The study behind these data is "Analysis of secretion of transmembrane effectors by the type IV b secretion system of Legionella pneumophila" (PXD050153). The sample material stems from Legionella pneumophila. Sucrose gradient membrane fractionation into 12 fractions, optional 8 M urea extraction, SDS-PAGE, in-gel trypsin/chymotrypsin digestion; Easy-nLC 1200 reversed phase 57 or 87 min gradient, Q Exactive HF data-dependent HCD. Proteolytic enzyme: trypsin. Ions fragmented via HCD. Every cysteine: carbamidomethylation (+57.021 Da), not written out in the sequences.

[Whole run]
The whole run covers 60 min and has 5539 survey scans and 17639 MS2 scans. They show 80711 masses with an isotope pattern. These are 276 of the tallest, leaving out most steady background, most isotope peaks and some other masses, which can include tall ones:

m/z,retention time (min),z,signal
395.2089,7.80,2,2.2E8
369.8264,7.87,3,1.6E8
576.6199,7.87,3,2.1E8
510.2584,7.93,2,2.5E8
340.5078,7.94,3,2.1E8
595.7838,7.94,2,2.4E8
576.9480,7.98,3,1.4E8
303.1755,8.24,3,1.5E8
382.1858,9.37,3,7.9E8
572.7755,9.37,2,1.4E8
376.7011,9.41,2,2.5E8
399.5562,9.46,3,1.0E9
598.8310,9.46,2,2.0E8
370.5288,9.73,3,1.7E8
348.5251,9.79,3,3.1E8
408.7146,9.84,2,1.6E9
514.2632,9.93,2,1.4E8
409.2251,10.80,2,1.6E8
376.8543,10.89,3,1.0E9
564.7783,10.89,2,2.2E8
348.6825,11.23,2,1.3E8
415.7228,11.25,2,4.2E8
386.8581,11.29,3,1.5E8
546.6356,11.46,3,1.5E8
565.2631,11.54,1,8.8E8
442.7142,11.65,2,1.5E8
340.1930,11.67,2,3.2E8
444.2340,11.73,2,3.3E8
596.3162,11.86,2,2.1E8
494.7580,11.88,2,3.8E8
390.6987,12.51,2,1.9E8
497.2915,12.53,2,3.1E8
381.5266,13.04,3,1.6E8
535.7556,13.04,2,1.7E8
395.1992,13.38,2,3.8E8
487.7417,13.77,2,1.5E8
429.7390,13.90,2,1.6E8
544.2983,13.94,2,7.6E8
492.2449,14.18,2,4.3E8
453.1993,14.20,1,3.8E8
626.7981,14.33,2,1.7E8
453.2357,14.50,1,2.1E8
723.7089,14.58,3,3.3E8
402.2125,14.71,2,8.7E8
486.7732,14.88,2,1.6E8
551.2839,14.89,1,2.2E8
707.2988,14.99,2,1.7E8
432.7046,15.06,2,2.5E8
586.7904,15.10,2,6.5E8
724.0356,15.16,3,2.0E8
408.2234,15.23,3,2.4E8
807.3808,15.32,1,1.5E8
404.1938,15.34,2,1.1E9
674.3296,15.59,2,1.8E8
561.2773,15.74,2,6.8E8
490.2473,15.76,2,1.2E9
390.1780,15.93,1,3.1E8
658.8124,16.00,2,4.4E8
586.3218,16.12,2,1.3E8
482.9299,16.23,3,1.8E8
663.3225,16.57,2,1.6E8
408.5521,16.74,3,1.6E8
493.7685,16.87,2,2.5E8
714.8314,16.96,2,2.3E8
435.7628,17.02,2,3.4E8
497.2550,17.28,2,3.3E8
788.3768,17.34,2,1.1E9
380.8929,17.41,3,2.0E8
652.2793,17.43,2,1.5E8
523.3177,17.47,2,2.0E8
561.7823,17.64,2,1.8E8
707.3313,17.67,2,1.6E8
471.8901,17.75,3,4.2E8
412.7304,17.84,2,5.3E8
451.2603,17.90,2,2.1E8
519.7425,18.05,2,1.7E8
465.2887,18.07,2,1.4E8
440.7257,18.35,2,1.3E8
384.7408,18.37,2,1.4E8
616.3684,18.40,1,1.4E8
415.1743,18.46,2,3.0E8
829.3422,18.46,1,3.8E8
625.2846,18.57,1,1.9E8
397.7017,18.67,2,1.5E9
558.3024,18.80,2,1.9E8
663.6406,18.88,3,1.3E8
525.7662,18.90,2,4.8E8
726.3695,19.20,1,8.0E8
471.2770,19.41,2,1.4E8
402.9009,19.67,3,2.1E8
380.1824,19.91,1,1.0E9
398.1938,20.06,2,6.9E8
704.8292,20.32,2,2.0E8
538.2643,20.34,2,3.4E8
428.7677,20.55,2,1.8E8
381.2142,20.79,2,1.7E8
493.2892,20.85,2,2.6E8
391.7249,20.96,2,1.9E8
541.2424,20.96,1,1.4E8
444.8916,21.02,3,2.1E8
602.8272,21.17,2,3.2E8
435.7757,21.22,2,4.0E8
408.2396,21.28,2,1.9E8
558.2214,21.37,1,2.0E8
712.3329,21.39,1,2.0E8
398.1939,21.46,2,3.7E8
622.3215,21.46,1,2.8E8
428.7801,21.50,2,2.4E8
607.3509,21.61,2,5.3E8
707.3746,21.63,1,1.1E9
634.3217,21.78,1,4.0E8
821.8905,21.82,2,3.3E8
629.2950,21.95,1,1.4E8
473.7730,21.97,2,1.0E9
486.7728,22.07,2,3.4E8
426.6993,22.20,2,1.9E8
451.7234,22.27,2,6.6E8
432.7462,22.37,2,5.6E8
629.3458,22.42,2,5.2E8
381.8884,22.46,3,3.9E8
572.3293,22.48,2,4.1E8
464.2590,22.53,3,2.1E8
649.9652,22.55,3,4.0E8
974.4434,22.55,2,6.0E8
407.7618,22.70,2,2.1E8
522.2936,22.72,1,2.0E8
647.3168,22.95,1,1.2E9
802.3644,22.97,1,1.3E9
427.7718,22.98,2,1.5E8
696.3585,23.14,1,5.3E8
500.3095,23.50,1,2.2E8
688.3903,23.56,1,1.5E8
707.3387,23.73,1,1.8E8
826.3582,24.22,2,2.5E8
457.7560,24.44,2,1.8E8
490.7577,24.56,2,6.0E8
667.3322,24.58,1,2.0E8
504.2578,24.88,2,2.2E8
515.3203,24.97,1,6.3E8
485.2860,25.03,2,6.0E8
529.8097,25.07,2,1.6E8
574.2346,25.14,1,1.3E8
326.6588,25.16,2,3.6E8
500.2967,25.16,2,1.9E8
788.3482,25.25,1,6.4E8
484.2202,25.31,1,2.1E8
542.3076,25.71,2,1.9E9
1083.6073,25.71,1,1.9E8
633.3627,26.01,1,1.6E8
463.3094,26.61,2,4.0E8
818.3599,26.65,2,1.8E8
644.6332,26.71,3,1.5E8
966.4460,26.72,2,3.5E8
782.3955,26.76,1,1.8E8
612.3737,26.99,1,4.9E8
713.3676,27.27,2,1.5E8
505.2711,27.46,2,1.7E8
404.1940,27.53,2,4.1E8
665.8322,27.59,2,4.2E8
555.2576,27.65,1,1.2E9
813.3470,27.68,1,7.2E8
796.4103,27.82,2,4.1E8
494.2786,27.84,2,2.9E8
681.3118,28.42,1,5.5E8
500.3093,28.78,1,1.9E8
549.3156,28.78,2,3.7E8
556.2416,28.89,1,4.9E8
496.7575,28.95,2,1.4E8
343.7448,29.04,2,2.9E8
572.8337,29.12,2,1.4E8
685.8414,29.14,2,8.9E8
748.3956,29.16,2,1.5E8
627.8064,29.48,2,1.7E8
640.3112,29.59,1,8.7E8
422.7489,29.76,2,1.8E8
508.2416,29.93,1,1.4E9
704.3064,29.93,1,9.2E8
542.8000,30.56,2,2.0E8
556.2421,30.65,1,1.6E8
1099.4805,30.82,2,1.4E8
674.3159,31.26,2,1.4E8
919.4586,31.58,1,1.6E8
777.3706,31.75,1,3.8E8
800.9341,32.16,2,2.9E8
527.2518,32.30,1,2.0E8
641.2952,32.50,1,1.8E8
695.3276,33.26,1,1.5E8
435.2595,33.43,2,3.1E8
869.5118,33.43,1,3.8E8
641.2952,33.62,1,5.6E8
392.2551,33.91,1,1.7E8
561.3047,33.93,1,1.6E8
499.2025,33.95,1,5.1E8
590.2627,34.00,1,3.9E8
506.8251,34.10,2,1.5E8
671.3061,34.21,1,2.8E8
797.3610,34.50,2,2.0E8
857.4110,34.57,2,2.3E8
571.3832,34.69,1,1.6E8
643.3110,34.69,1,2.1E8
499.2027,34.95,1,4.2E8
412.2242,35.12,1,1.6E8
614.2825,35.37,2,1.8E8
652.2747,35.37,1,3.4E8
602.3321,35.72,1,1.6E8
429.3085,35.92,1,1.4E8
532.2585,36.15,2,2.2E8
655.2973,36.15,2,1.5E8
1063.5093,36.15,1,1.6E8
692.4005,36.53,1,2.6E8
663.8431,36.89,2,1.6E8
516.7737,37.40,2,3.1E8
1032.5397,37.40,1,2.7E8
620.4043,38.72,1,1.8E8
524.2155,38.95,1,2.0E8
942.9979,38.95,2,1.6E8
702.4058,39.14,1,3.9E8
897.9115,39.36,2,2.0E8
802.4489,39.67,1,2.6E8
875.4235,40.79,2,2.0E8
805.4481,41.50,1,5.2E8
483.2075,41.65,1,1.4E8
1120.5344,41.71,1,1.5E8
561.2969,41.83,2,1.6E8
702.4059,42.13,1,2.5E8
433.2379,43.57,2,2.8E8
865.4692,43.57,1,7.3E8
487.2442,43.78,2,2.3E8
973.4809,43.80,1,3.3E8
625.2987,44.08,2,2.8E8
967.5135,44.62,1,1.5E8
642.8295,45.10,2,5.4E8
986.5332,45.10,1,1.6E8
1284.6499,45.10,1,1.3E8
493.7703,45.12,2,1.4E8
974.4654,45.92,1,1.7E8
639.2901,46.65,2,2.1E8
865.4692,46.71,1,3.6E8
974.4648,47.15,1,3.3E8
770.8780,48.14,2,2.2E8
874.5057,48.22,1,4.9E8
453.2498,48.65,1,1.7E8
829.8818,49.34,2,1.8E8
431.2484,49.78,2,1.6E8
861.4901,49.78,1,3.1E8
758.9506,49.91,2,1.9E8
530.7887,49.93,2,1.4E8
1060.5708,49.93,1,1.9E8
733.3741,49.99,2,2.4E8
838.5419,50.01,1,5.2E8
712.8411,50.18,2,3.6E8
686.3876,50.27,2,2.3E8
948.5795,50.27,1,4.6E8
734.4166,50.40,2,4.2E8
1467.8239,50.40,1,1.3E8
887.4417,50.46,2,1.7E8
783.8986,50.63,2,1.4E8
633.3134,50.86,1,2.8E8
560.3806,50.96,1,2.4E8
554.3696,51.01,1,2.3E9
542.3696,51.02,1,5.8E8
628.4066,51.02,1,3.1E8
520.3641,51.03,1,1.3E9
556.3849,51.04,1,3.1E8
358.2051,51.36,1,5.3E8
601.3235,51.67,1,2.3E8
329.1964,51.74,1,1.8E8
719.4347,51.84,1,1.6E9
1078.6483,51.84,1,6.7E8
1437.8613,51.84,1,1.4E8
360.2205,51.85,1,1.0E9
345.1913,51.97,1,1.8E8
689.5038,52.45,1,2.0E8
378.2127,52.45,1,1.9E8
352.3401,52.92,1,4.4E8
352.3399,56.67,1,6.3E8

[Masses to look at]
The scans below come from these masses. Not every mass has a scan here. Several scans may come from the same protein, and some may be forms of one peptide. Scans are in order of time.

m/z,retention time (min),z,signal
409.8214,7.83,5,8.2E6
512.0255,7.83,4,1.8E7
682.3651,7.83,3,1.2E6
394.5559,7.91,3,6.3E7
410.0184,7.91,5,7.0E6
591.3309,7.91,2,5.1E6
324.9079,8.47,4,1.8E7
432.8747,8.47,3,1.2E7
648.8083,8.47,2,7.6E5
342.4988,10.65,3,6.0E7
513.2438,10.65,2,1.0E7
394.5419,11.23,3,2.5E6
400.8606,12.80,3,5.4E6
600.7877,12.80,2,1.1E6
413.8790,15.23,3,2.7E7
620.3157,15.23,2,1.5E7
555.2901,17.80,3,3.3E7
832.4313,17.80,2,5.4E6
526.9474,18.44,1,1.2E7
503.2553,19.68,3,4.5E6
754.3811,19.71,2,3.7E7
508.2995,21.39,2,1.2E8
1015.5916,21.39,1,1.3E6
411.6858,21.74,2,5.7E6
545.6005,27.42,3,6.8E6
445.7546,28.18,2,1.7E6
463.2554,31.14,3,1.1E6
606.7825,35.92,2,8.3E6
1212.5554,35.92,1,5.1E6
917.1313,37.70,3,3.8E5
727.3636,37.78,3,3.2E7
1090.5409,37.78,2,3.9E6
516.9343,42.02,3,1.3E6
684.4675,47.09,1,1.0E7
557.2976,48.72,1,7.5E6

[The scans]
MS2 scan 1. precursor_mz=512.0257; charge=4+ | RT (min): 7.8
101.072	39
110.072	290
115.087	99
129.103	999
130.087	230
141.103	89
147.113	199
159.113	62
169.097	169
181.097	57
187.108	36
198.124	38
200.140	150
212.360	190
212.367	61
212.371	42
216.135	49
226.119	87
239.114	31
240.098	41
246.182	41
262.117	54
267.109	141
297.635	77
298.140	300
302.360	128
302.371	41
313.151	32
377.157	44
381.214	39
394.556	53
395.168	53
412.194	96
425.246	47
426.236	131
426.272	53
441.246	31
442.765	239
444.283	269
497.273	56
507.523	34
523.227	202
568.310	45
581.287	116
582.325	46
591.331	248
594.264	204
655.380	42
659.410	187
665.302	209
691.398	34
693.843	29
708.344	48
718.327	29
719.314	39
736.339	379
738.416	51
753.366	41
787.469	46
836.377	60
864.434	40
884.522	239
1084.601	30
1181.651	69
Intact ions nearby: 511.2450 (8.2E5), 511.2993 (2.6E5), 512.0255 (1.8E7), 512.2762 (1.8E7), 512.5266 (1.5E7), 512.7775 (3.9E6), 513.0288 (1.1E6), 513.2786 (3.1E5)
Matched peaks: y1 147.113, y2 246.182, y4 444.283, y6 659.410, y7 787.469, y8 884.522, y8(2+) 442.765, y10 1084.601, y11 1181.651, y11(2+) 591.331, y11(3+) 394.556, y12(2+) 655.380, b2 267.109, b3 395.168, b4 523.227, b4(2+) 262.117, b5 594.264, b5(2+) 297.635, b6 665.302, b7 736.339, b8 864.434, b11(2+) 581.287, b13(2+) 693.843, y1-H2O 129.103, y1-NH3 130.087, y4-H2O 426.272, y11-H2O(2+) 582.325, b3-H2O 377.157, b7-H2O 718.327, b7-NH3 719.314, a2 239.114, a7 708.344, precursor-H2O(4+) 507.523, internal PA-CO 141.103, internal PA 169.097, internal PQ-CO 198.124, internal AK 200.140, internal SK 216.135, internal PQ 226.119, internal PAE 298.140, internal PQS 313.151, internal KPAE 426.236, internal PQSK 441.246, Q immonium 101.072, H immonium 110.072
Peptide candidates:
1. HEQQAAAKPAEPQSKPTVK | firm, 99%
Source protein: UPF0422 protein lpg2959 (lpg2959, Q5ZRC3)

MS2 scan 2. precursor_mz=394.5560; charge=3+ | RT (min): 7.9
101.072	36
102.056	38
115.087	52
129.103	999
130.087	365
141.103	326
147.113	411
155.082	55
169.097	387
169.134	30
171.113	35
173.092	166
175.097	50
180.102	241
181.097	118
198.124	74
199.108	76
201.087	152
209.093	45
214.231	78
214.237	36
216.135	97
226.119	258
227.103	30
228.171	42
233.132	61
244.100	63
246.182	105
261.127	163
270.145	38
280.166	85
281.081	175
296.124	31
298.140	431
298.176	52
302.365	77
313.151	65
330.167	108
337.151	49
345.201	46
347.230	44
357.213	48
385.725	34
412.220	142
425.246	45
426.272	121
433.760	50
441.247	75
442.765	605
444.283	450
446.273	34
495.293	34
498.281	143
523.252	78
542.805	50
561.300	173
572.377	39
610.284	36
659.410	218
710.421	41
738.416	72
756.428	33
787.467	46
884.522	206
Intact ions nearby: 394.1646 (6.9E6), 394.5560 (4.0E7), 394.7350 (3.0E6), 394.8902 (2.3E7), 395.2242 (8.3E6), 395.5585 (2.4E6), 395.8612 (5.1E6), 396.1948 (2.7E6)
Relative to scan 1, this peptide measures about 863.43 Da lighter. The peaks in common include scan 1's y1, y2, y4, y6, y7, y8 and y8(2+).
Matched peaks: y1 147.113, y2 246.182, y3 347.230, y4 444.283, y5 572.377, y6 659.410, y7 787.467, y8 884.522, y8(2+) 442.765, y10(2+) 542.805, b2 169.097, b3 298.140, b5 523.252, b6 610.284, y1-H2O 129.103, y1-NH3 130.087, y2-H2O 228.171, y4-H2O 426.272, y7-NH3(2+) 385.725, y8-H2O(2+) 433.760, y9-H2O(2+) 498.281, a2 141.103, a3 270.145, internal PT-CO 171.113, internal AE-CO 173.092, internal PT-H2O 181.097, internal PQ-CO 198.124, internal PT 199.108, internal AE 201.087, internal EP-H2O 209.093, internal SK 216.135, internal PQ 226.119, internal EP 227.103, internal PTV-H2O 280.166, internal PTV 298.176, internal PQS 313.151, internal PQSK 441.247, Q immonium 101.072, E immonium 102.056
Peptide candidates:
1. PAEPQSKPTVK | firm, 99%
Source protein: UPF0422 protein lpg2959 (lpg2959, Q5ZRC3)

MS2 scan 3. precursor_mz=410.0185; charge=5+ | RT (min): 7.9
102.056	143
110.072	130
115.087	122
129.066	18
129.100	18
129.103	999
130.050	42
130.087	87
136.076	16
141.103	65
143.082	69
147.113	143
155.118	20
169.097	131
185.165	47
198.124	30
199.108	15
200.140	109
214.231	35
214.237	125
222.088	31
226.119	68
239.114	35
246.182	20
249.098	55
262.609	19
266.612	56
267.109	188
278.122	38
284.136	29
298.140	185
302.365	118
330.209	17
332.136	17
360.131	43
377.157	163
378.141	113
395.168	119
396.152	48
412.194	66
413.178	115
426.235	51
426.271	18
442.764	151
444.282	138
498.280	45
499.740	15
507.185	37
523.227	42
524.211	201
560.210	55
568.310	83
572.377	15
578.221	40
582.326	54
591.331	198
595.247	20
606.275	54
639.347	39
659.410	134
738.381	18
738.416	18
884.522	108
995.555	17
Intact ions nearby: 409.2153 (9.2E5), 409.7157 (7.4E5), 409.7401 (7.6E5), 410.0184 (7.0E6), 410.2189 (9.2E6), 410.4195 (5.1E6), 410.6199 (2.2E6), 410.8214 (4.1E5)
Relative to scan 1, the neutral mass is about 0.98 Da heavier. The peaks in common include scan 1's b2, y1, y2, y4, y6, y8, y8(2+) and y11(2+). Moved by the same mass, divided by the ion's charge: scan 1's b3 to 396.152, b4 to 524.211, b4(2+) to 262.609, b5 to 595.247.
Matched peaks: y1 147.113, y2 246.182, y4 444.282, y5 572.377, y6 659.410, y6(2+) 330.209, y8 884.522, y8(2+) 442.764, y11(2+) 591.331, b2 267.109, b3 396.152, b4 524.211, b4(2+) 262.609, b5 595.247, y1-H2O 129.103, y1-NH3 130.087, y4-H2O 426.271, y9-H2O 995.555, y9-H2O(2+) 498.280, y11-H2O(2+) 582.326, b2-H2O 249.098, b3-H2O 378.141, b4-NH3 507.185, b5-NH3 578.221, a2 239.114, internal PAE 298.140, internal KPAE 426.235, internal PQSKPT 639.347, E immonium 102.056, H immonium 110.072
Peptide candidates:
1. HEQ[Deamidated]QAAAKPAEPQSKPTVK | fair, 65%
2. HEQQ[Deamidated]AAAKPAEPQSKPTVK | speculative, 30%
The doubt is over which residue is modified.
Source protein: UPF0422 protein lpg2959 (lpg2959, Q5ZRC3)

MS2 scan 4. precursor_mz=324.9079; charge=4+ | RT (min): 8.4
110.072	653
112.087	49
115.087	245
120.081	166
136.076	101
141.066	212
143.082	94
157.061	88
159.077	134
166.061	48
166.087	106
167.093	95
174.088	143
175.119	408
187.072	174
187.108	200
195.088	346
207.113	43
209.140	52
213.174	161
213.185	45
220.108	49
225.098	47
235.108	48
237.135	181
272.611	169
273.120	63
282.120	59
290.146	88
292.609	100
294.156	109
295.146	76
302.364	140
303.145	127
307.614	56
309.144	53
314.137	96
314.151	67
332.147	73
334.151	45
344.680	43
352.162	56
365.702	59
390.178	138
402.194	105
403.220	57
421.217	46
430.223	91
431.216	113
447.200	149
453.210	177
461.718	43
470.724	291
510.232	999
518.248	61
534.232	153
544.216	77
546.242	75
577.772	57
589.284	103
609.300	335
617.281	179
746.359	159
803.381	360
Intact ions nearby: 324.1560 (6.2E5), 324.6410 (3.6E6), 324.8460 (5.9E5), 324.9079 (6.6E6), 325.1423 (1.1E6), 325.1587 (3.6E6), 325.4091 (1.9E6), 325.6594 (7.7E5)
Matched peaks: y1 175.119, y2 290.146, y3 453.210, y4 510.232, y5 609.300, y6 746.359, y7 803.381, y7(2+) 402.194, y8(2+) 470.724, y8(3+) 314.151, y10(2+) 577.772, b2 143.082, y2-NH3 273.120, y8-H2O(2+) 461.718, a2 115.087, internal AD-CO 159.077, internal HG-CO 167.093, internal AD 187.072, internal HG 195.088, internal VH-CO 209.140, internal VH 237.135, internal VHG 294.156, internal HGH 332.147, internal DVH 352.162, internal VHGH 431.216, H immonium 110.072, R-NH3 immonium 112.087, Y immonium 136.076
Peptide candidates:
1. AADVHGHVGYDR | firm, 99%
Source protein: UPF0422 protein lpg2959 (lpg2959, Q5ZRC3) (or a close relative)

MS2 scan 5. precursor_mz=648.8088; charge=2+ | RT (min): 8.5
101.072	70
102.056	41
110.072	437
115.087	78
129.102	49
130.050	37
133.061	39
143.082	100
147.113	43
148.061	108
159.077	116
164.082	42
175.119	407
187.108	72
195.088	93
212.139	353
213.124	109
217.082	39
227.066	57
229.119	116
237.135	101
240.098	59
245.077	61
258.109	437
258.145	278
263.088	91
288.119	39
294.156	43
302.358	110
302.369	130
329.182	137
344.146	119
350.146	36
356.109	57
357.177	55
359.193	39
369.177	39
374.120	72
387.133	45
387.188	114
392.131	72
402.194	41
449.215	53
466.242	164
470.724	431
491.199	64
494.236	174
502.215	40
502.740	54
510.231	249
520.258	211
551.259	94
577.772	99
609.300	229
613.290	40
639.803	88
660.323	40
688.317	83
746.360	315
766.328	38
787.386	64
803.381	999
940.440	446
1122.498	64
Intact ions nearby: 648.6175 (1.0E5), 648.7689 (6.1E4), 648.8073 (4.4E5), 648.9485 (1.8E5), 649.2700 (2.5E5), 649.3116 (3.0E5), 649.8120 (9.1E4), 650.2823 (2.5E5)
The same neutral mass as scan 4, in a different charge state and at about the same time. Shared peaks include scan 4's y1, y4, y5, y6, y7, y7(2+), y8(2+) and y10(2+).
Matched peaks: y1 175.119, y4 510.231, y5 609.300, y6 746.360, y7 803.381, y7(2+) 402.194, y8 940.440, y8(2+) 470.724, y9(2+) 520.258, y10(2+) 577.772, y11(2+) 613.290, b2 143.082, b3 258.109, b4 357.177, b5 494.236, b6 551.259, b7 688.317, b8 787.386, b11 1122.498, b3-H2O 240.098, a2 115.087, a4 329.182, a5 466.242, a7 660.323, precursor-H2O(2+) 639.803, internal HG 195.088, internal VH 237.135, internal VHG 294.156, H immonium 110.072
Peptide candidates:
1. AADVHGHVGYDR | firm, 99%
Source protein: UPF0422 protein lpg2959 (lpg2959, Q5ZRC3) (or a close relative)

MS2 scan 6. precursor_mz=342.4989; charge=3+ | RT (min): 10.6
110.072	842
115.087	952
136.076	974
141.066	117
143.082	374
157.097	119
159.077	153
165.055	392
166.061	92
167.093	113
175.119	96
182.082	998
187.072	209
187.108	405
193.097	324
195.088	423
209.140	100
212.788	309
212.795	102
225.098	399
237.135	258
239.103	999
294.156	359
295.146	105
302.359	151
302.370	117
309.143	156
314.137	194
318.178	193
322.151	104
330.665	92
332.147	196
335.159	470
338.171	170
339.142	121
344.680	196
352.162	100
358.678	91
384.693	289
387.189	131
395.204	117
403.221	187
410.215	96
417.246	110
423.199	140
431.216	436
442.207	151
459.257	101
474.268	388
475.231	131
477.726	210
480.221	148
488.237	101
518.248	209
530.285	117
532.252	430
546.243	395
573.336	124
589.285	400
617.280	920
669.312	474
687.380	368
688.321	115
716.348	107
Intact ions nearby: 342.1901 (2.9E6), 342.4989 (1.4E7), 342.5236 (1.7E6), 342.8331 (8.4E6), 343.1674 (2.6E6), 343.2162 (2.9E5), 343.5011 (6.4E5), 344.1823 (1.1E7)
Compared with scan 4, the neutral mass is about 271.13 Da lighter. Recurring here: scan 4's b2. Moved by the same mass: scan 4's y3 to 182.082 (y1 here), y4 to 239.103 (y2 here), y5 to 338.171 (y3 here), y6 to 475.231 (y4 here), y7 to 532.252 (y5 here).
Matched peaks: y1 182.082, y2 239.103, y3 338.171, y4 475.231, y5 532.252, y6 669.312, y6(2+) 335.159, y7(2+) 384.693, y8(2+) 442.207, y9(2+) 477.726, b2 143.082, b7 688.321, a2 115.087, internal VG 157.097, internal AD-CO 159.077, internal HG-CO 167.093, internal AD 187.072, internal HG 195.088, internal VH-CO 209.140, internal VH 237.135, internal VHG 294.156, internal HGH 332.147, internal DVH 352.162, internal ADVH 423.199, internal VHGH 431.216, H immonium 110.072, Y immonium 136.076
Peptide candidates:
1. AADVHGHVGY | firm, 99%
Source protein: UPF0422 protein lpg2959 (lpg2959, Q5ZRC3) (or a close relative)

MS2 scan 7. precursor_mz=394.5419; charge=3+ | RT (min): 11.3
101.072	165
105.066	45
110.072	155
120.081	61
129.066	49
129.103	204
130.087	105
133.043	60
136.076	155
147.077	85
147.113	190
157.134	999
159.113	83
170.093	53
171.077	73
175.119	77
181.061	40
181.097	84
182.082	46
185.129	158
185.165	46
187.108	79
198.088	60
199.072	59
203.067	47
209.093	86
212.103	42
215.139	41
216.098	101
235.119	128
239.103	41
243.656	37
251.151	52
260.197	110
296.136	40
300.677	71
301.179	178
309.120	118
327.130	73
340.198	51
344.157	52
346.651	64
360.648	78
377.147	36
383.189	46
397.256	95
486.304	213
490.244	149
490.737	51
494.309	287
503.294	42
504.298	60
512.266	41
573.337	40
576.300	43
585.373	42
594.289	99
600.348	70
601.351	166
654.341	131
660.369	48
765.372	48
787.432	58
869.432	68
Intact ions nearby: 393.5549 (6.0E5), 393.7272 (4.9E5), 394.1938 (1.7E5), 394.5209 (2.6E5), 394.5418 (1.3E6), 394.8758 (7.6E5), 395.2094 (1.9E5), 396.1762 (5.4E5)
Matched peaks: y1 147.113, y2 260.197, y3 397.256, y4 494.309, y5 654.341, y7 869.432, b2 185.129, y1-H2O 129.103, y1-NH3 130.087, y6-NH3 765.372, y8-H2O(2+) 490.244, y8-NH3(2+) 490.737, b4-NH3 383.189, a2 157.134, internal QS-H2O 198.088, internal QS 216.098, internal PH 235.119, internal HL 251.151, internal QSQ 344.157, Q immonium 101.072, H immonium 110.072, C(cam) immonium 133.043
Peptide candidates:
1. AIQSQCPHLK | firm, 99%
Source protein: Rieske (2Fe-2S) protein (ndoA, A0A378KBT7)

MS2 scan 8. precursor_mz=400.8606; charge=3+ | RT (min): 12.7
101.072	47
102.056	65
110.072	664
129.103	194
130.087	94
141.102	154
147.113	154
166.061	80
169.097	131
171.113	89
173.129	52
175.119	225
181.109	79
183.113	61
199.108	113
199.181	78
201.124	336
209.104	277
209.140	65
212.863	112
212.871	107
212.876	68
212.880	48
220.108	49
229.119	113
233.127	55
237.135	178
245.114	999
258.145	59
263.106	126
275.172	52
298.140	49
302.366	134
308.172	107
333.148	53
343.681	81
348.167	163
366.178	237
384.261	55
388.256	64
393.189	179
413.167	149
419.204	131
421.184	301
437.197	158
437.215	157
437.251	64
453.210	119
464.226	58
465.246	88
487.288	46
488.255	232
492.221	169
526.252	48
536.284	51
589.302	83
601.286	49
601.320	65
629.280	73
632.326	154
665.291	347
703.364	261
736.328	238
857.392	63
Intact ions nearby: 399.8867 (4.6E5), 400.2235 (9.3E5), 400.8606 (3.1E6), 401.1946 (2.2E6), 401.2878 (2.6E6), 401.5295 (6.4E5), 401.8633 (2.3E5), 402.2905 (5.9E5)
Matched peaks: y2 245.114, y4 453.210, y6 665.291, y6(2+) 333.148, y7 736.328, y8(2+) 437.197, b2 229.119, b4 465.246, b4(2+) 233.127, b5 536.284, a2 201.124, a4 437.251, internal VHA 308.172, internal EVH-H2O 348.167, internal EVH 366.178, internal HAPD 421.184, internal EVHA 437.215, E immonium 102.056, H immonium 110.072
Peptide candidates:
1. VEVHAPDAHPE | firm, 99%
Source protein: UPF0422 protein lpg2959 (lpg2959, Q5ZRC3) (or a close relative)

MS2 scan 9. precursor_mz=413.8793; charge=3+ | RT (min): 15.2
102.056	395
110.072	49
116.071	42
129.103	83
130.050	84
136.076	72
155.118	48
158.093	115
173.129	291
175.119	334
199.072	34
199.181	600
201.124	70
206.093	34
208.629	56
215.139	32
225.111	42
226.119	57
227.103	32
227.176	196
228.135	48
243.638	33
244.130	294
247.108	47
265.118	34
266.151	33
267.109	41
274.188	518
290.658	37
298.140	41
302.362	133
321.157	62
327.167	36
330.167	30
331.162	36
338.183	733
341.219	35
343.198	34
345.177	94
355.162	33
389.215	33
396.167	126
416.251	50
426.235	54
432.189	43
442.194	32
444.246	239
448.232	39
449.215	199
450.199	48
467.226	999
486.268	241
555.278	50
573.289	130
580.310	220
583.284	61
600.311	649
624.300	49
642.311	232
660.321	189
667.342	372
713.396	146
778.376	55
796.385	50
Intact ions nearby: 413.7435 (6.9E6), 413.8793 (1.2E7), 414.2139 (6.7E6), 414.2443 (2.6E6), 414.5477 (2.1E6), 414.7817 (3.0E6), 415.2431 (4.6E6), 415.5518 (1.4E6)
Matched peaks: y1 175.119, y2 338.183, y3 467.226, y4 580.310, y4(2+) 290.658, y5 667.342, y6 796.385, y7(2+) 448.232, b2 244.130, b3 345.177, b4 444.246, b5 573.289, b6 660.321, y1-NH3 158.093, y2-NH3 321.157, y3-H2O 449.215, y3-NH3 450.199, y3-H2O(2+) 225.111, y6-H2O 778.376, b2-H2O 226.119, b2-NH3 227.103, b3-H2O 327.167, b4-H2O 426.235, b5-H2O 555.278, b6-H2O 642.311, a4 416.251, internal TV-CO 173.129, internal TV 201.124, internal TVE 330.167, E immonium 102.056, Y immonium 136.076
Peptide candidates:
1. KDTVESIEYR | tentative, 50%
2. KDTVESLEYR | tentative, 50%
These differ only by I and L, which have the same mass.
Source protein: UPF0422 protein lpg2959 (lpg2959, Q5ZRC3) (or a close relative)

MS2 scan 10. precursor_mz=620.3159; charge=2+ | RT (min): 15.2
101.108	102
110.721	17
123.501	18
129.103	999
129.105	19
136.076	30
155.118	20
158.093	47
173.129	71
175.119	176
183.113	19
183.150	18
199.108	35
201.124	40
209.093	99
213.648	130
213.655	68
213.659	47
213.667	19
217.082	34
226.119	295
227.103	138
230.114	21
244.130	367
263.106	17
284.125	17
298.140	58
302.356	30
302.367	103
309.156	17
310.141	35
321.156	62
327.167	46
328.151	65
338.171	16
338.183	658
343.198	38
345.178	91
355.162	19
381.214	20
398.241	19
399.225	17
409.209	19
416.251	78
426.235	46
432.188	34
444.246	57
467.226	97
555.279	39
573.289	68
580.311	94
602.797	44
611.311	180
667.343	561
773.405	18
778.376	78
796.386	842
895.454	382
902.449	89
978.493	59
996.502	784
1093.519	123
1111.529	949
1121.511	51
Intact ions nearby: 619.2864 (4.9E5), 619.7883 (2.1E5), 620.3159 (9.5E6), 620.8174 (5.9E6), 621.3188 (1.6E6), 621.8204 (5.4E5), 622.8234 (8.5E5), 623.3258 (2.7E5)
Matched peaks: y1 175.119, y2 338.183, y3 467.226, y4 580.311, y5 667.343, y6 796.386, y7 895.454, y8 996.502, y9 1111.529, b2 244.130, b3 345.178, b4 444.246, b5 573.289, b7 773.405, b8 902.449, y1-NH3 158.093, y2-NH3 321.156, y6-H2O 778.376, y8-H2O 978.493, y9-H2O 1093.519, b2-H2O 226.119, b2-NH3 227.103, b3-H2O 327.167, b3-NH3 328.151, b4-H2O 426.235, b5-H2O 555.279, a1 101.108, a4 416.251, precursor-H2O(2+) 611.311, internal TV-CO 173.129, internal TV-H2O 183.113, internal TV 201.124, internal DT 217.082, Y immonium 136.076
Peptide candidates:
1. KDTVESIEYR | tentative, 50%
2. KDTVESLEYR | tentative, 50%
These differ only by I and L, which have the same mass.
Source protein: UPF0422 protein lpg2959 (lpg2959, Q5ZRC3) (or a close relative)

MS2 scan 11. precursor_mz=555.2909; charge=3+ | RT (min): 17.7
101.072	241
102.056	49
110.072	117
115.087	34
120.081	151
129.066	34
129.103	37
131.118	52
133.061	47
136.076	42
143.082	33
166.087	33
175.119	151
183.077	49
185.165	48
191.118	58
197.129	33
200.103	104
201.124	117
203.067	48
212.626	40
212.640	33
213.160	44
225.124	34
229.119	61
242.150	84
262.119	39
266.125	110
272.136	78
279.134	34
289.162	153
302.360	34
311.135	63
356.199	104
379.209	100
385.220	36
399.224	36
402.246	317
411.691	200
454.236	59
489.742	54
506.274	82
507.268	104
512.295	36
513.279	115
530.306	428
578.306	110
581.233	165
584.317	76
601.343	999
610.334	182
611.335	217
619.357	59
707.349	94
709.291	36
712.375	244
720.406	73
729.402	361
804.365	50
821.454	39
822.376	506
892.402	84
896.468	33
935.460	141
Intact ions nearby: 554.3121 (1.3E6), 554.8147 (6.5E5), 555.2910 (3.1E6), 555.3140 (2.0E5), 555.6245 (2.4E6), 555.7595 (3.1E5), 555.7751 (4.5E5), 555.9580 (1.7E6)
Matched peaks: y1 175.119, y2 289.162, y3 402.246, y4 530.306, y5 601.343, y6 729.402, b2 242.150, b3 379.209, b4 507.268, b5 578.306, b6 707.349, b7 822.376, b7(2+) 411.691, b8 935.460, y2-NH3 272.136, y3-NH3 385.220, y4-H2O 512.295, y4-NH3 513.279, y5-NH3 584.317, y6-NH3 712.375, b2-NH3 225.124, b7-H2O 804.365, internal QA 200.103, internal DL-CO 201.124, internal DL 229.119, internal QH 266.125, Q immonium 101.072, E immonium 102.056, H immonium 110.072
Peptide candidates:
1. LQHQAEDLQAQLNR | firm, 99%
Source protein: UPF0422 protein lpg2959 (lpg2959, Q5ZRC3) (or a close relative)

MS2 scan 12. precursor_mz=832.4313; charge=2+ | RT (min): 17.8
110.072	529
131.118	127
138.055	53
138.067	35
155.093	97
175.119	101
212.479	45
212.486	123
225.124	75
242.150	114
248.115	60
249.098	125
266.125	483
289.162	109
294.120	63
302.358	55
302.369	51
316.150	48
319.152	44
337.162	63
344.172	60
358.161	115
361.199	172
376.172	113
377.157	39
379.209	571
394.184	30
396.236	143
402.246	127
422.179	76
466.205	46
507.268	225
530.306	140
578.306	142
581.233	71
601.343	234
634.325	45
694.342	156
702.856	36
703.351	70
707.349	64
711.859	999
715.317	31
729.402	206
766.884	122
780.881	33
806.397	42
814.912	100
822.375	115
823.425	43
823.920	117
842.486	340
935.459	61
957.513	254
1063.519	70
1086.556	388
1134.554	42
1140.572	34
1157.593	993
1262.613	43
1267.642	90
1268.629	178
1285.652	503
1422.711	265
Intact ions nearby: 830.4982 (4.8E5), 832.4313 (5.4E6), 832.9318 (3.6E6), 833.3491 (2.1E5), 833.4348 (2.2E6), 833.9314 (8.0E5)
The same neutral mass as scan 11, in a different charge state and at about the same time. Shared peaks include that scan's b7, b8, y1, y2, y3, y4, y5 and y6.
Matched peaks: y1 175.119, y2 289.162, y3 402.246, y4 530.306, y5 601.343, y6 729.402, y7 842.486, y8 957.513, y9 1086.556, y10 1157.593, y11 1285.652, y12 1422.711, y12(2+) 711.859, b2 242.150, b3 379.209, b4 507.268, b5 578.306, b6 707.349, b7 822.375, b8 935.459, b9 1063.519, b10 1134.554, b11 1262.613, y10-NH3 1140.572, y11-H2O 1267.642, y11-NH3 1268.629, y11-H2O(2+) 634.325, y12-H2O(2+) 702.856, y12-NH3(2+) 703.351, y13-H2O(2+) 766.884, b2-NH3 225.124, b3-H2O 361.199, precursor-H2O(2+) 823.425, precursor-NH3(2+) 823.920, internal QH 266.125, internal HQA 337.162, internal EDL 358.161, internal QHQ 394.184, internal HQAE 466.205, H immonium 110.072
Peptide candidates:
1. LQHQAEDLQAQLNR | firm, 99%
Source protein: UPF0422 protein lpg2959 (lpg2959, Q5ZRC3) (or a close relative)

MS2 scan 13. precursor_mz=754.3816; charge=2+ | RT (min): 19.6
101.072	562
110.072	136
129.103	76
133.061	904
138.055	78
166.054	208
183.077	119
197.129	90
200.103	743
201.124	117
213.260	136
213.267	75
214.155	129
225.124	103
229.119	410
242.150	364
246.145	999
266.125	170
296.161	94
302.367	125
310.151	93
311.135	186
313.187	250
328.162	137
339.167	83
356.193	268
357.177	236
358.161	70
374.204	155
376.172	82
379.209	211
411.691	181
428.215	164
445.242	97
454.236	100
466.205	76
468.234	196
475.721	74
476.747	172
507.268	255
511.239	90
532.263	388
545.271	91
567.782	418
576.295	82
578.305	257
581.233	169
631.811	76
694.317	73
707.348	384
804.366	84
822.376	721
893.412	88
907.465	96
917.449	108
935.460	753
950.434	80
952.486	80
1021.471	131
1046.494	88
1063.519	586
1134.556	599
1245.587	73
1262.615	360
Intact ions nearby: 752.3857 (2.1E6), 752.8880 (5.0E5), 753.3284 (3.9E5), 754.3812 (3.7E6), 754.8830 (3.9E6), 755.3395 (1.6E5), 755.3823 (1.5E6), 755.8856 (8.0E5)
Compared with scan 12, this peptide measures about 156.10 Da lighter. Shared peaks include that scan's b4, b5, b6, b7, b8, b9, b10 and b11. Moved by the same mass: that scan's y2 to 133.061 (y1 here), y3 to 246.145 (y2 here), y4 to 374.204 (y3 here), y5 to 445.242 (y4 here).
Matched peaks: y1 133.061, y2 246.145, y3 374.204, y4 445.242, b2 242.150, b3 379.209, b4 507.268, b5 578.305, b6 707.348, b7 822.376, b7(2+) 411.691, b8 935.460, b8(2+) 468.234, b9 1063.519, b9(2+) 532.263, b10 1134.556, b10(2+) 567.782, b11 1262.615, b11(2+) 631.811, y2-NH3 229.119, y3-H2O 356.193, y3-NH3 357.177, y4-NH3 428.215, b2-NH3 225.124, b7-H2O 804.366, b8-H2O 917.449, b9-NH3 1046.494, b11-NH3 1245.587, a2 214.155, a8 907.465, internal QA 200.103, internal QH 266.125, internal LQA 313.187, internal QAQ 328.162, internal EDL 358.161, internal HQAE 466.205, Q immonium 101.072, H immonium 110.072
Peptide candidates:
1. LQHQAEDLQAQLN | firm, 99%
Source protein: UPF0422 protein lpg2959 (lpg2959, Q5ZRC3) (or a close relative)

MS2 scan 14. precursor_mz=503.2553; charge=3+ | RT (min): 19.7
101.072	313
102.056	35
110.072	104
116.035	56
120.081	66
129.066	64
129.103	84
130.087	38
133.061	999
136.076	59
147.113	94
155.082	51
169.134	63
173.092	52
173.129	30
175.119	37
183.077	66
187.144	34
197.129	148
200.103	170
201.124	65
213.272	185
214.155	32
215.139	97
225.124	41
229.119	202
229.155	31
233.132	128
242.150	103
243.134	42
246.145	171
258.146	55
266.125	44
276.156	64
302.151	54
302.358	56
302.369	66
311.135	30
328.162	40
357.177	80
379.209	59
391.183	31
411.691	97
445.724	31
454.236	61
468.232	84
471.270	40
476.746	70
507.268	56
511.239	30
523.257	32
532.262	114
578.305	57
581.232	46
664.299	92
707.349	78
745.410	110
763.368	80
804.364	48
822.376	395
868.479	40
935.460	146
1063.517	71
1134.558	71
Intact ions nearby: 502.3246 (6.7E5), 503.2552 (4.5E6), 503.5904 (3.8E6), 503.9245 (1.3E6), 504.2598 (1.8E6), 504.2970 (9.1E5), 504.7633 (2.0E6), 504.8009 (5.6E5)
The same neutral mass as scan 13, in a different charge state and at about the same time. Recurring here: scan 13's b7(2+), b8, b8(2+), b9, b9(2+), b10, y1 and y2.
Matched peaks: y1 133.061, y2 246.145, b2 242.150, b3 379.209, b4 507.268, b5 578.305, b6 707.349, b7 822.376, b7(2+) 411.691, b8 935.460, b8(2+) 468.232, b9 1063.517, b9(2+) 532.262, b10 1134.558, y1-NH3 116.035, y2-NH3 229.119, y3-NH3 357.177, b2-NH3 225.124, b7-H2O 804.364, b9-H2O(2+) 523.257, a2 214.155, internal QA 200.103, internal QH 266.125, internal QAQ 328.162, Q immonium 101.072, E immonium 102.056, H immonium 110.072
Peptide candidates:
1. LQHQAEDLQAQLN | firm, 99%
Source protein: UPF0422 protein lpg2959 (lpg2959, Q5ZRC3) (or a close relative)

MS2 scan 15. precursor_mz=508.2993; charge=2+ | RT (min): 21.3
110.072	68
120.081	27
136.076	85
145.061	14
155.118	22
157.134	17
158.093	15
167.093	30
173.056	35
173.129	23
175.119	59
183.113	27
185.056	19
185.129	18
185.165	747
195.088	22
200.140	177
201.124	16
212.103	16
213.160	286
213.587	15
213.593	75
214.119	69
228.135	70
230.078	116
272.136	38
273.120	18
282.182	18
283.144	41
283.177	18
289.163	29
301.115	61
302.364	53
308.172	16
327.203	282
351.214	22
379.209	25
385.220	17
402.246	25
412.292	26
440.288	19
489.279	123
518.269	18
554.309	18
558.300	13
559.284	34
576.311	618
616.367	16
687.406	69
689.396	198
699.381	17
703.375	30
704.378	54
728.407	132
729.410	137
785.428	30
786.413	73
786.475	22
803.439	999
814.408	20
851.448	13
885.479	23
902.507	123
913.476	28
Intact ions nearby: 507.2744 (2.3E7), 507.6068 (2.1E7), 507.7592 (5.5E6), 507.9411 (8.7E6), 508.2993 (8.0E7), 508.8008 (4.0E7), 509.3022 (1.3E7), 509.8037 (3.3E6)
Matched peaks: y1 175.119, y2 289.163, y3 402.246, y4 489.279, y5 576.311, y6 689.396, y7 803.439, y8 902.507, b2 213.160, b3 327.203, b4 440.288, y1-NH3 158.093, y2-NH3 272.136, y3-NH3 385.220, y5-H2O 558.300, y5-NH3 559.284, y7-H2O 785.428, y7-NH3 786.413, y8-NH3 885.479, a2 185.165, a4 412.292, internal IS-CO 173.129, internal IS-H2O 183.113, internal NI-CO 200.140, internal IS 201.124, internal VN 214.119, internal NI 228.135
Peptide candidates:
1. IVNISSINR | firm, 99%
Source protein: UPF0422 protein lpg2959 (lpg2959, Q5ZRC3) (or a close relative)

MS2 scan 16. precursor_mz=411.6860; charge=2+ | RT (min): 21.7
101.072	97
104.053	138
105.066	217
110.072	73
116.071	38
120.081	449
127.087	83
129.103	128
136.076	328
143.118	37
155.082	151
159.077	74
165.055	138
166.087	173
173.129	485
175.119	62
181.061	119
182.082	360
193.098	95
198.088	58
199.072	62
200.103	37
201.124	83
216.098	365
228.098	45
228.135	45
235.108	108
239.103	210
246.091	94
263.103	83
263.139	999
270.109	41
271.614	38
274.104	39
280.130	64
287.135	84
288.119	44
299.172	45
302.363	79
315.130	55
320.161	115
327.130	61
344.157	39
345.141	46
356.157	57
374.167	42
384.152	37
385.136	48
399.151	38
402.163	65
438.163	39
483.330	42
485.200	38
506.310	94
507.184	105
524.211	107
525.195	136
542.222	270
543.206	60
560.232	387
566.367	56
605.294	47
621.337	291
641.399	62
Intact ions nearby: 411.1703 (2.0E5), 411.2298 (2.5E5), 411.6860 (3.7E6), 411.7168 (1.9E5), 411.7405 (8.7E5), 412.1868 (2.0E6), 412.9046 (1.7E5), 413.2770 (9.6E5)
Matched peaks: y1 166.087, y2 263.139, y3 320.161, b2 216.098, b3 287.135, b4 402.163, b6 560.232, b2-H2O 198.088, b2-NH3 199.072, b3-NH3 270.109, b4-H2O 384.152, b4-NH3 385.136, b5-H2O 485.200, b6-H2O 542.222, b6-NH3 543.206, a4 374.167, internal DTG 274.104, internal ADT 288.119, internal QAD 315.130, internal ADTG 345.141, Q immonium 101.072, F immonium 120.081
Peptide candidates:
1. SQADTGPF | firm, 99%
Source protein: UPF0422 protein lpg2959 (lpg2959, Q5ZRC3) (or a close relative)

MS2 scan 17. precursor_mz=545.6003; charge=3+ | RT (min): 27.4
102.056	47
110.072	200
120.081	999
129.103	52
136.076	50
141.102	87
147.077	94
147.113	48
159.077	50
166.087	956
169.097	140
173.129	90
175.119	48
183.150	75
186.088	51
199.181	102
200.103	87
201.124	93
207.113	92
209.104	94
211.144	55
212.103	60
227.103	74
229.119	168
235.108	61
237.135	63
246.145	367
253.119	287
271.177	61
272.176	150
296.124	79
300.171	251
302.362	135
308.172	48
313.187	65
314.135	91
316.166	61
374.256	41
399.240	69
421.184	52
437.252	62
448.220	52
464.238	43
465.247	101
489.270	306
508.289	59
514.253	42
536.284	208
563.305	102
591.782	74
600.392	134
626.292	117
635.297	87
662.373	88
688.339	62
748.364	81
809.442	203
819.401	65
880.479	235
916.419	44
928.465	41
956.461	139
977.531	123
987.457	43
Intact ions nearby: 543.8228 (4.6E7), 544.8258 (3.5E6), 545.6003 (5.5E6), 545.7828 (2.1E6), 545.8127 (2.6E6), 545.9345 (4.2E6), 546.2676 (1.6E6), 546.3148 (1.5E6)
Relative to scan 8, the neutral mass is about 434.22 Da heavier. The peaks in common include that scan's b2, b4 and b5.
Matched peaks: y1 166.087, y2 253.119, b2 229.119, b4 465.247, b5 536.284, b7 748.364, b8 819.401, b9 956.461, b11(2+) 591.782, b12(2+) 635.297, y2-H2O 235.108, b12-H2O(2+) 626.292, a2 201.124, a4 437.252, a5 508.289, a9 928.465, internal AP-CO 141.102, internal AP 169.097, internal HA 209.104, internal PE 227.103, internal VH 237.135, internal PES-H2O 296.124, internal VHA 308.172, internal PES 314.135, internal HAPD 421.184, internal PESIS 514.253, E immonium 102.056, H immonium 110.072, F immonium 120.081
Peptide candidates:
1. VEVHAPDAHPESISF | firm, 99%
Source protein: UPF0422 protein lpg2959 (lpg2959, Q5ZRC3) (or a close relative)

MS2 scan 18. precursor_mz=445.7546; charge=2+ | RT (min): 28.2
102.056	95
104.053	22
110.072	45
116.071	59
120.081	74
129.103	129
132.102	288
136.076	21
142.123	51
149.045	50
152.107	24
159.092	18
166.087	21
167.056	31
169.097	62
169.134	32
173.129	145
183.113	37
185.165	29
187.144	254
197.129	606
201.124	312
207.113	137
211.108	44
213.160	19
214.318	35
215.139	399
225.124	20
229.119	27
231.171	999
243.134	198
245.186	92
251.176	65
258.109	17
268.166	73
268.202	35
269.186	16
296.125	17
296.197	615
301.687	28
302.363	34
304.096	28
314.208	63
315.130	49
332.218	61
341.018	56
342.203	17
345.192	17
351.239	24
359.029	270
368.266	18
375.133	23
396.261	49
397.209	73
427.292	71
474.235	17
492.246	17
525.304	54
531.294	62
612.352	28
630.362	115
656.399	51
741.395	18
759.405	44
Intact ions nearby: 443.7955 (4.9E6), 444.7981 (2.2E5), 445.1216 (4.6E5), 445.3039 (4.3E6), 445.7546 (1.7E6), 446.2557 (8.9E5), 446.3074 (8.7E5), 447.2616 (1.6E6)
Matched peaks: y1 132.102, y6 656.399, b5 531.294, b6 630.362, b7 759.405, y2-H2O 243.134, y3-H2O 342.203, b3-H2O 345.192, b6-H2O 612.352, b7-H2O 741.395, a2 207.113, E immonium 102.056, F immonium 120.081
Peptide candidates:
1. SFKPAVEL | good, 95%
Source protein: Rieske (2Fe-2S) protein (ndoA, A0A378KBT7)

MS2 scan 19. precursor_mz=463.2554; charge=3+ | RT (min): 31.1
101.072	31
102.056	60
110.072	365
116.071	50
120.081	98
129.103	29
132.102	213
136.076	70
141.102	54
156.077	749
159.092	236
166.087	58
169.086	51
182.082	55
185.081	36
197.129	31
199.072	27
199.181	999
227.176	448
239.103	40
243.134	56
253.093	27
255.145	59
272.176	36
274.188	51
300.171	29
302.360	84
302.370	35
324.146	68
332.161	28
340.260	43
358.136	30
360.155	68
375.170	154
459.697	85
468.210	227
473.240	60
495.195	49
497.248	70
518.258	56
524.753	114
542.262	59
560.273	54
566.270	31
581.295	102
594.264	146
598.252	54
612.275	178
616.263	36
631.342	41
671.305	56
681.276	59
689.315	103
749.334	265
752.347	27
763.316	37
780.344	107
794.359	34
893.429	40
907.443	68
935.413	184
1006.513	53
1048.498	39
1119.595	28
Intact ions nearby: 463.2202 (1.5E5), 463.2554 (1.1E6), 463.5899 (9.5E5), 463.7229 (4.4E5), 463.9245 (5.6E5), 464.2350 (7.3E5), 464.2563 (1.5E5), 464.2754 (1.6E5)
Matched peaks: y1 156.077, y2 255.145, y4 497.248, y5 612.275, y6 749.334, y6(2+) 375.170, y7 935.413, y7(2+) 468.210, y8 1048.498, y8(2+) 524.753, y9(2+) 581.295, b2 227.176, b3 340.260, y5-H2O 594.264, y7-NH3(2+) 459.697, a2 199.181, internal HD 253.093, internal IW-CO 272.176, internal IW 300.171, internal WH 324.146, internal DNQ 358.136, internal HDNQ 495.195, Q immonium 101.072, H immonium 110.072, W immonium 159.092
Peptide candidates:
1. ILIIWHDNQVH | firm, 99%
Source protein: Rieske (2Fe-2S) protein (ndoA, A0A378KBT7)

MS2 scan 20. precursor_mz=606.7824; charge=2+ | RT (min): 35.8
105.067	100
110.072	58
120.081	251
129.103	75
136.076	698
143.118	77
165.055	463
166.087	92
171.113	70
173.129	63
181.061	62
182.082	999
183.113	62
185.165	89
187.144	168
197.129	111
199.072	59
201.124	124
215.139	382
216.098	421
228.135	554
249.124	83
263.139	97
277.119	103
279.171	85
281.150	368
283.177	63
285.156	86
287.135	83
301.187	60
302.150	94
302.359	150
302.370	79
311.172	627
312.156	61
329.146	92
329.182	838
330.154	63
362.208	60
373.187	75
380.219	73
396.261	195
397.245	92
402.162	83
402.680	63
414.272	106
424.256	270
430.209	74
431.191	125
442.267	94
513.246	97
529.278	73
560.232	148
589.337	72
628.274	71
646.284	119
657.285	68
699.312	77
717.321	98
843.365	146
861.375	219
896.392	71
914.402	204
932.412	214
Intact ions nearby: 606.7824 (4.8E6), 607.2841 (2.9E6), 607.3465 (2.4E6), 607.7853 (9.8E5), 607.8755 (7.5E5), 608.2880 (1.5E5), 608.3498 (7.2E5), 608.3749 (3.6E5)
Relative to scan 16, this peptide measures about 390.19 Da heavier. Shared peaks include scan 16's b2, b3, b4 and b6.
Matched peaks: y1 182.082, y2 281.150, b2 216.098, b3 287.135, b4 402.162, b6 560.232, b7 657.285, b9 861.375, b10 932.412, y2-H2O 263.139, b2-NH3 199.072, b9-H2O 843.365, b10-H2O 914.402, internal GAV 228.135, internal GPF 302.150, internal PFGA 373.187, F immonium 120.081, Y immonium 136.076
Peptide candidates:
1. SQADTGPFGAVY | firm, 99%
Source protein: UPF0422 protein lpg2959 (lpg2959, Q5ZRC3)

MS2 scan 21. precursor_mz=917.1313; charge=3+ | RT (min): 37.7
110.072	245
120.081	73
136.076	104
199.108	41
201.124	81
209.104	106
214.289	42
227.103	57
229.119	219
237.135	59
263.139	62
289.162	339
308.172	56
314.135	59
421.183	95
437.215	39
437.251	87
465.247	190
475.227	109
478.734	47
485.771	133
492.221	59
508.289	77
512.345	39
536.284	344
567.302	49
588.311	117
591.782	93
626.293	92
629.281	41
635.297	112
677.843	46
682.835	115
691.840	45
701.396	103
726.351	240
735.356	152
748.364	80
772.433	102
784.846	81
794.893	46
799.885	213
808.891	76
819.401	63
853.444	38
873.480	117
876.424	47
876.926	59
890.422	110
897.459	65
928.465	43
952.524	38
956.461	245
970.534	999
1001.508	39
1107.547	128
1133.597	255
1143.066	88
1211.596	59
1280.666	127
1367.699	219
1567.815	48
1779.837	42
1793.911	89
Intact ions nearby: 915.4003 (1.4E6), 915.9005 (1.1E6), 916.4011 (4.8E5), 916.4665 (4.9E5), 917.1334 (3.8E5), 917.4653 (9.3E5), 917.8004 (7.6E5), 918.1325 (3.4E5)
Relative to scan 17, this peptide measures about 1114.59 Da heavier. Recurring here: that scan's b2, b4, b5, b7, b8, b9, b11(2+) and b12(2+). Moved by the same mass: that scan's y1 to 1280.666 (y11 here), y2 to 1367.699 (y12 here).
Matched peaks: y2 289.162, y4 475.227, y5 588.311, y6 701.396, y7 772.433, y8 873.480, y9 970.534, y9(2+) 485.771, y10 1133.597, y10(2+) 567.302, y11 1280.666, y12 1367.699, y14 1567.815, y16 1793.911, y16(2+) 897.459, y18(2+) 1001.508, y20(2+) 1107.547, y21(2+) 1143.066, y22(2+) 1211.596, b2 229.119, b4 465.247, b5 536.284, b7 748.364, b8 819.401, b9 956.461, b9(2+) 478.734, b11(2+) 591.782, b12(2+) 635.297, b13(2+) 691.840, b14(2+) 735.356, b15(2+) 808.891, b16 1779.837, b16(2+) 890.422, y9-H2O 952.524, b12-H2O(2+) 626.293, b13-H2O(2+) 682.835, b14-H2O(2+) 726.351, b15-H2O(2+) 799.885, a2 201.124, a4 437.251, a5 508.289, a9 928.465, internal PT 199.108, internal HA 209.104, internal PE 227.103, internal VH 237.135, internal VHA 308.172, internal PES 314.135, internal HAPD 421.183, internal EVHA 437.215, H immonium 110.072, F immonium 120.081, Y immonium 136.076
Peptide candidates:
1. VEVHAPDAHPESISFYPTALIADNR | firm, 99%
Source protein: UPF0422 protein lpg2959 (lpg2959, Q5ZRC3) (or a close relative)

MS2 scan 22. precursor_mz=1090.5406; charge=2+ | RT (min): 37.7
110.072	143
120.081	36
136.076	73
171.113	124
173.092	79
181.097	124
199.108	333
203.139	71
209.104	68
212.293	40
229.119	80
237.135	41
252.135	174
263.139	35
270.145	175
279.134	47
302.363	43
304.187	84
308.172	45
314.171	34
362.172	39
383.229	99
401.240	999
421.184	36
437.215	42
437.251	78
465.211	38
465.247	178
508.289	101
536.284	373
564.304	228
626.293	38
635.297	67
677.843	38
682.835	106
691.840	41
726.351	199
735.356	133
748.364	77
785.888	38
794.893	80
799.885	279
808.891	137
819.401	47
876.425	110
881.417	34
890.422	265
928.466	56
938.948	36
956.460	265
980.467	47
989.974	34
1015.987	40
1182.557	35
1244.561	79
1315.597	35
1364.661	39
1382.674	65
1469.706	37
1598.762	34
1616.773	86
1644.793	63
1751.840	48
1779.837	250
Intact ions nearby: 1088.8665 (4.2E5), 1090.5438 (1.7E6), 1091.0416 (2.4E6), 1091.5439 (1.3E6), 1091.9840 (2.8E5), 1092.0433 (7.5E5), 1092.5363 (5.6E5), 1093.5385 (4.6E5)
Relative to scan 17, the neutral mass is about 545.29 Da heavier. The peaks in common include that scan's b2, b4, b5, b7, b8, b9 and b12(2+).
Matched peaks: y2 203.139, y3 304.187, y4 401.240, y5 564.304, y15 1644.793, b2 229.119, b4 465.247, b5 536.284, b7 748.364, b8 819.401, b9 956.460, b11 1182.557, b12(2+) 635.297, b13 1382.674, b13(2+) 691.840, b14 1469.706, b14(2+) 735.356, b15 1616.773, b15(2+) 808.891, b16 1779.837, b16(2+) 890.422, b17(2+) 938.948, y4-H2O 383.229, b12-H2O(2+) 626.293, b13-H2O 1364.661, b13-H2O(2+) 682.835, b14-H2O(2+) 726.351, b15-H2O 1598.762, b15-H2O(2+) 799.885, b16-H2O(2+) 881.417, b18-H2O(2+) 980.467, b19-H2O(2+) 1015.987, a4 437.251, a5 508.289, a9 928.466, a16 1751.840, internal PT-CO 171.113, internal TA 173.092, internal PT-H2O 181.097, internal PT 199.108, internal HA 209.104, internal VH 237.135, internal PTA-H2O 252.135, internal PTA 270.145, internal VHA 308.172, internal YPT 362.172, internal HAPD 421.184, internal EVHA 437.215, H immonium 110.072, F immonium 120.081, Y immonium 136.076
Peptide candidates:
1. VEVHAPDAHPESISFYPTAL | firm, 99%
Source protein: UPF0422 protein lpg2959 (lpg2959, Q5ZRC3) (or a close relative)

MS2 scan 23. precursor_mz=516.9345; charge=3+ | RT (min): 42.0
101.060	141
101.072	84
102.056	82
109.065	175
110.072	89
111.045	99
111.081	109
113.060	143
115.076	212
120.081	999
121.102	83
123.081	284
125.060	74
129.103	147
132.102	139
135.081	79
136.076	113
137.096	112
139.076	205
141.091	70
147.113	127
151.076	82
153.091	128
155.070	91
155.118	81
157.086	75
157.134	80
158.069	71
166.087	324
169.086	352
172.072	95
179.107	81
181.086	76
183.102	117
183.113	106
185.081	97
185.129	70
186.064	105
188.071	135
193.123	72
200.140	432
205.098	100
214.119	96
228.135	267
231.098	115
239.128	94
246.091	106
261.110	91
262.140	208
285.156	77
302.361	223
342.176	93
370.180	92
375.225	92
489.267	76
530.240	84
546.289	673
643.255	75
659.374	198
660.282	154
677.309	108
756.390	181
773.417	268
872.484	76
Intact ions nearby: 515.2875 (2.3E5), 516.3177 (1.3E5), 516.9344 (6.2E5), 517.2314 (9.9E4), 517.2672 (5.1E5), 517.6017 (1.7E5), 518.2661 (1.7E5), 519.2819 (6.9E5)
Matched peaks: y1 147.113, y2 262.140, y3 375.225, y4 489.267, y5 546.289, y6 659.374, y7 773.417, y8 872.484, b2 228.135, b3 342.176, b5 530.240, b6 677.309, y1-H2O 129.103, y7-NH3 756.390, b6-NH3 660.282, a2 200.140, internal GN 172.072, internal GF 205.098, internal VN 214.119, internal NM 246.091, internal NIG 285.156, F immonium 120.081
Peptide candidates:
1. NLNMGFVNIGNLDK | firm, 99%
Source protein: UPF0422 protein lpg2959 (lpg2959, Q5ZRC3) (or a close relative)

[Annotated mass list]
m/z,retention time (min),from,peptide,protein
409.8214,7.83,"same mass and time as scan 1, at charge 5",HEQQAAAKPAEPQSKPTVK,lpg2959
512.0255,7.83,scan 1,HEQQAAAKPAEPQSKPTVK,lpg2959
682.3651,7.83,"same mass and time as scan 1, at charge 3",HEQQAAAKPAEPQSKPTVK,lpg2959
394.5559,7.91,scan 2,PAEPQSKPTVK,lpg2959
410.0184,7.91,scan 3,HEQ[Deamidated]QAAAKPAEPQSKPTVK (site uncertain),lpg2959
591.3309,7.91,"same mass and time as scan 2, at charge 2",PAEPQSKPTVK,lpg2959
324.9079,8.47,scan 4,AADVHGHVGYDR,lpg2959 (or a close relative)
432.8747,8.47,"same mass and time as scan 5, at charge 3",AADVHGHVGYDR,lpg2959 (or a close relative)
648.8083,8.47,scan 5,AADVHGHVGYDR,lpg2959 (or a close relative)
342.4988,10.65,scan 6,AADVHGHVGY,lpg2959 (or a close relative)
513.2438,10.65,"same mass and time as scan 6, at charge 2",AADVHGHVGY,lpg2959 (or a close relative)
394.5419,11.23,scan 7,AIQSQCPHLK,ndoA
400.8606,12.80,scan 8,VEVHAPDAHPE,lpg2959 (or a close relative)
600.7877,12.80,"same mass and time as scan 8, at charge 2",VEVHAPDAHPE,lpg2959 (or a close relative)
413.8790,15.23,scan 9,KDTVESIEYR (I or L uncertain),lpg2959 (or a close relative)
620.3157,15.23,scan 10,KDTVESIEYR (I or L uncertain),lpg2959 (or a close relative)
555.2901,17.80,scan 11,LQHQAEDLQAQLNR,lpg2959 (or a close relative)
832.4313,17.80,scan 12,LQHQAEDLQAQLNR,lpg2959 (or a close relative)
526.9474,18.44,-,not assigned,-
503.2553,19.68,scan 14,LQHQAEDLQAQLN,lpg2959 (or a close relative)
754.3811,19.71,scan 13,LQHQAEDLQAQLN,lpg2959 (or a close relative)
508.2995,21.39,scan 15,IVNISSINR,lpg2959 (or a close relative)
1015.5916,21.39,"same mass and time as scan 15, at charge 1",IVNISSINR,lpg2959 (or a close relative)
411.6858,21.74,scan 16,SQADTGPF,lpg2959 (or a close relative)
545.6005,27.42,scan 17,VEVHAPDAHPESISF,lpg2959 (or a close relative)
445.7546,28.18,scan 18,SFKPAVEL,ndoA
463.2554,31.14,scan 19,ILIIWHDNQVH,ndoA
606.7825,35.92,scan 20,SQADTGPFGAVY,lpg2959
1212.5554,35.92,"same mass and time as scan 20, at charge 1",SQADTGPFGAVY,lpg2959
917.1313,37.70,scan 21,VEVHAPDAHPESISFYPTALIADNR,lpg2959 (or a close relative)
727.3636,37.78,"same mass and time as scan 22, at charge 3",VEVHAPDAHPESISFYPTAL,lpg2959 (or a close relative)
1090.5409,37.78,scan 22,VEVHAPDAHPESISFYPTAL,lpg2959 (or a close relative)
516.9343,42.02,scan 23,NLNMGFVNIGNLDK,lpg2959 (or a close relative)
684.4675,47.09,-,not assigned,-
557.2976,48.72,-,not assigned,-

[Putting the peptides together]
- Scans 1, 2, 3, 4, 5, 6, 8, 9, 10, 11, 12, 13, 14, 15, 16, 17, 20, 21, 22 and 23: 15 peptides of UPF0422 protein lpg2959 (lpg2959, Q5ZRC3). These scans cover residues 32-45, 60-78, 92-116, 144-152, 247-260, 304-315, 390-401 and 479-488 of its 530 residues. 12 of the peptides could also come from a close relative.
- Scans 7, 18 and 19: 3 peptides of Rieske (2Fe-2S) protein (ndoA, A0A378KBT7). These scans cover residues 2-9 and 27-47 of its 117 residues.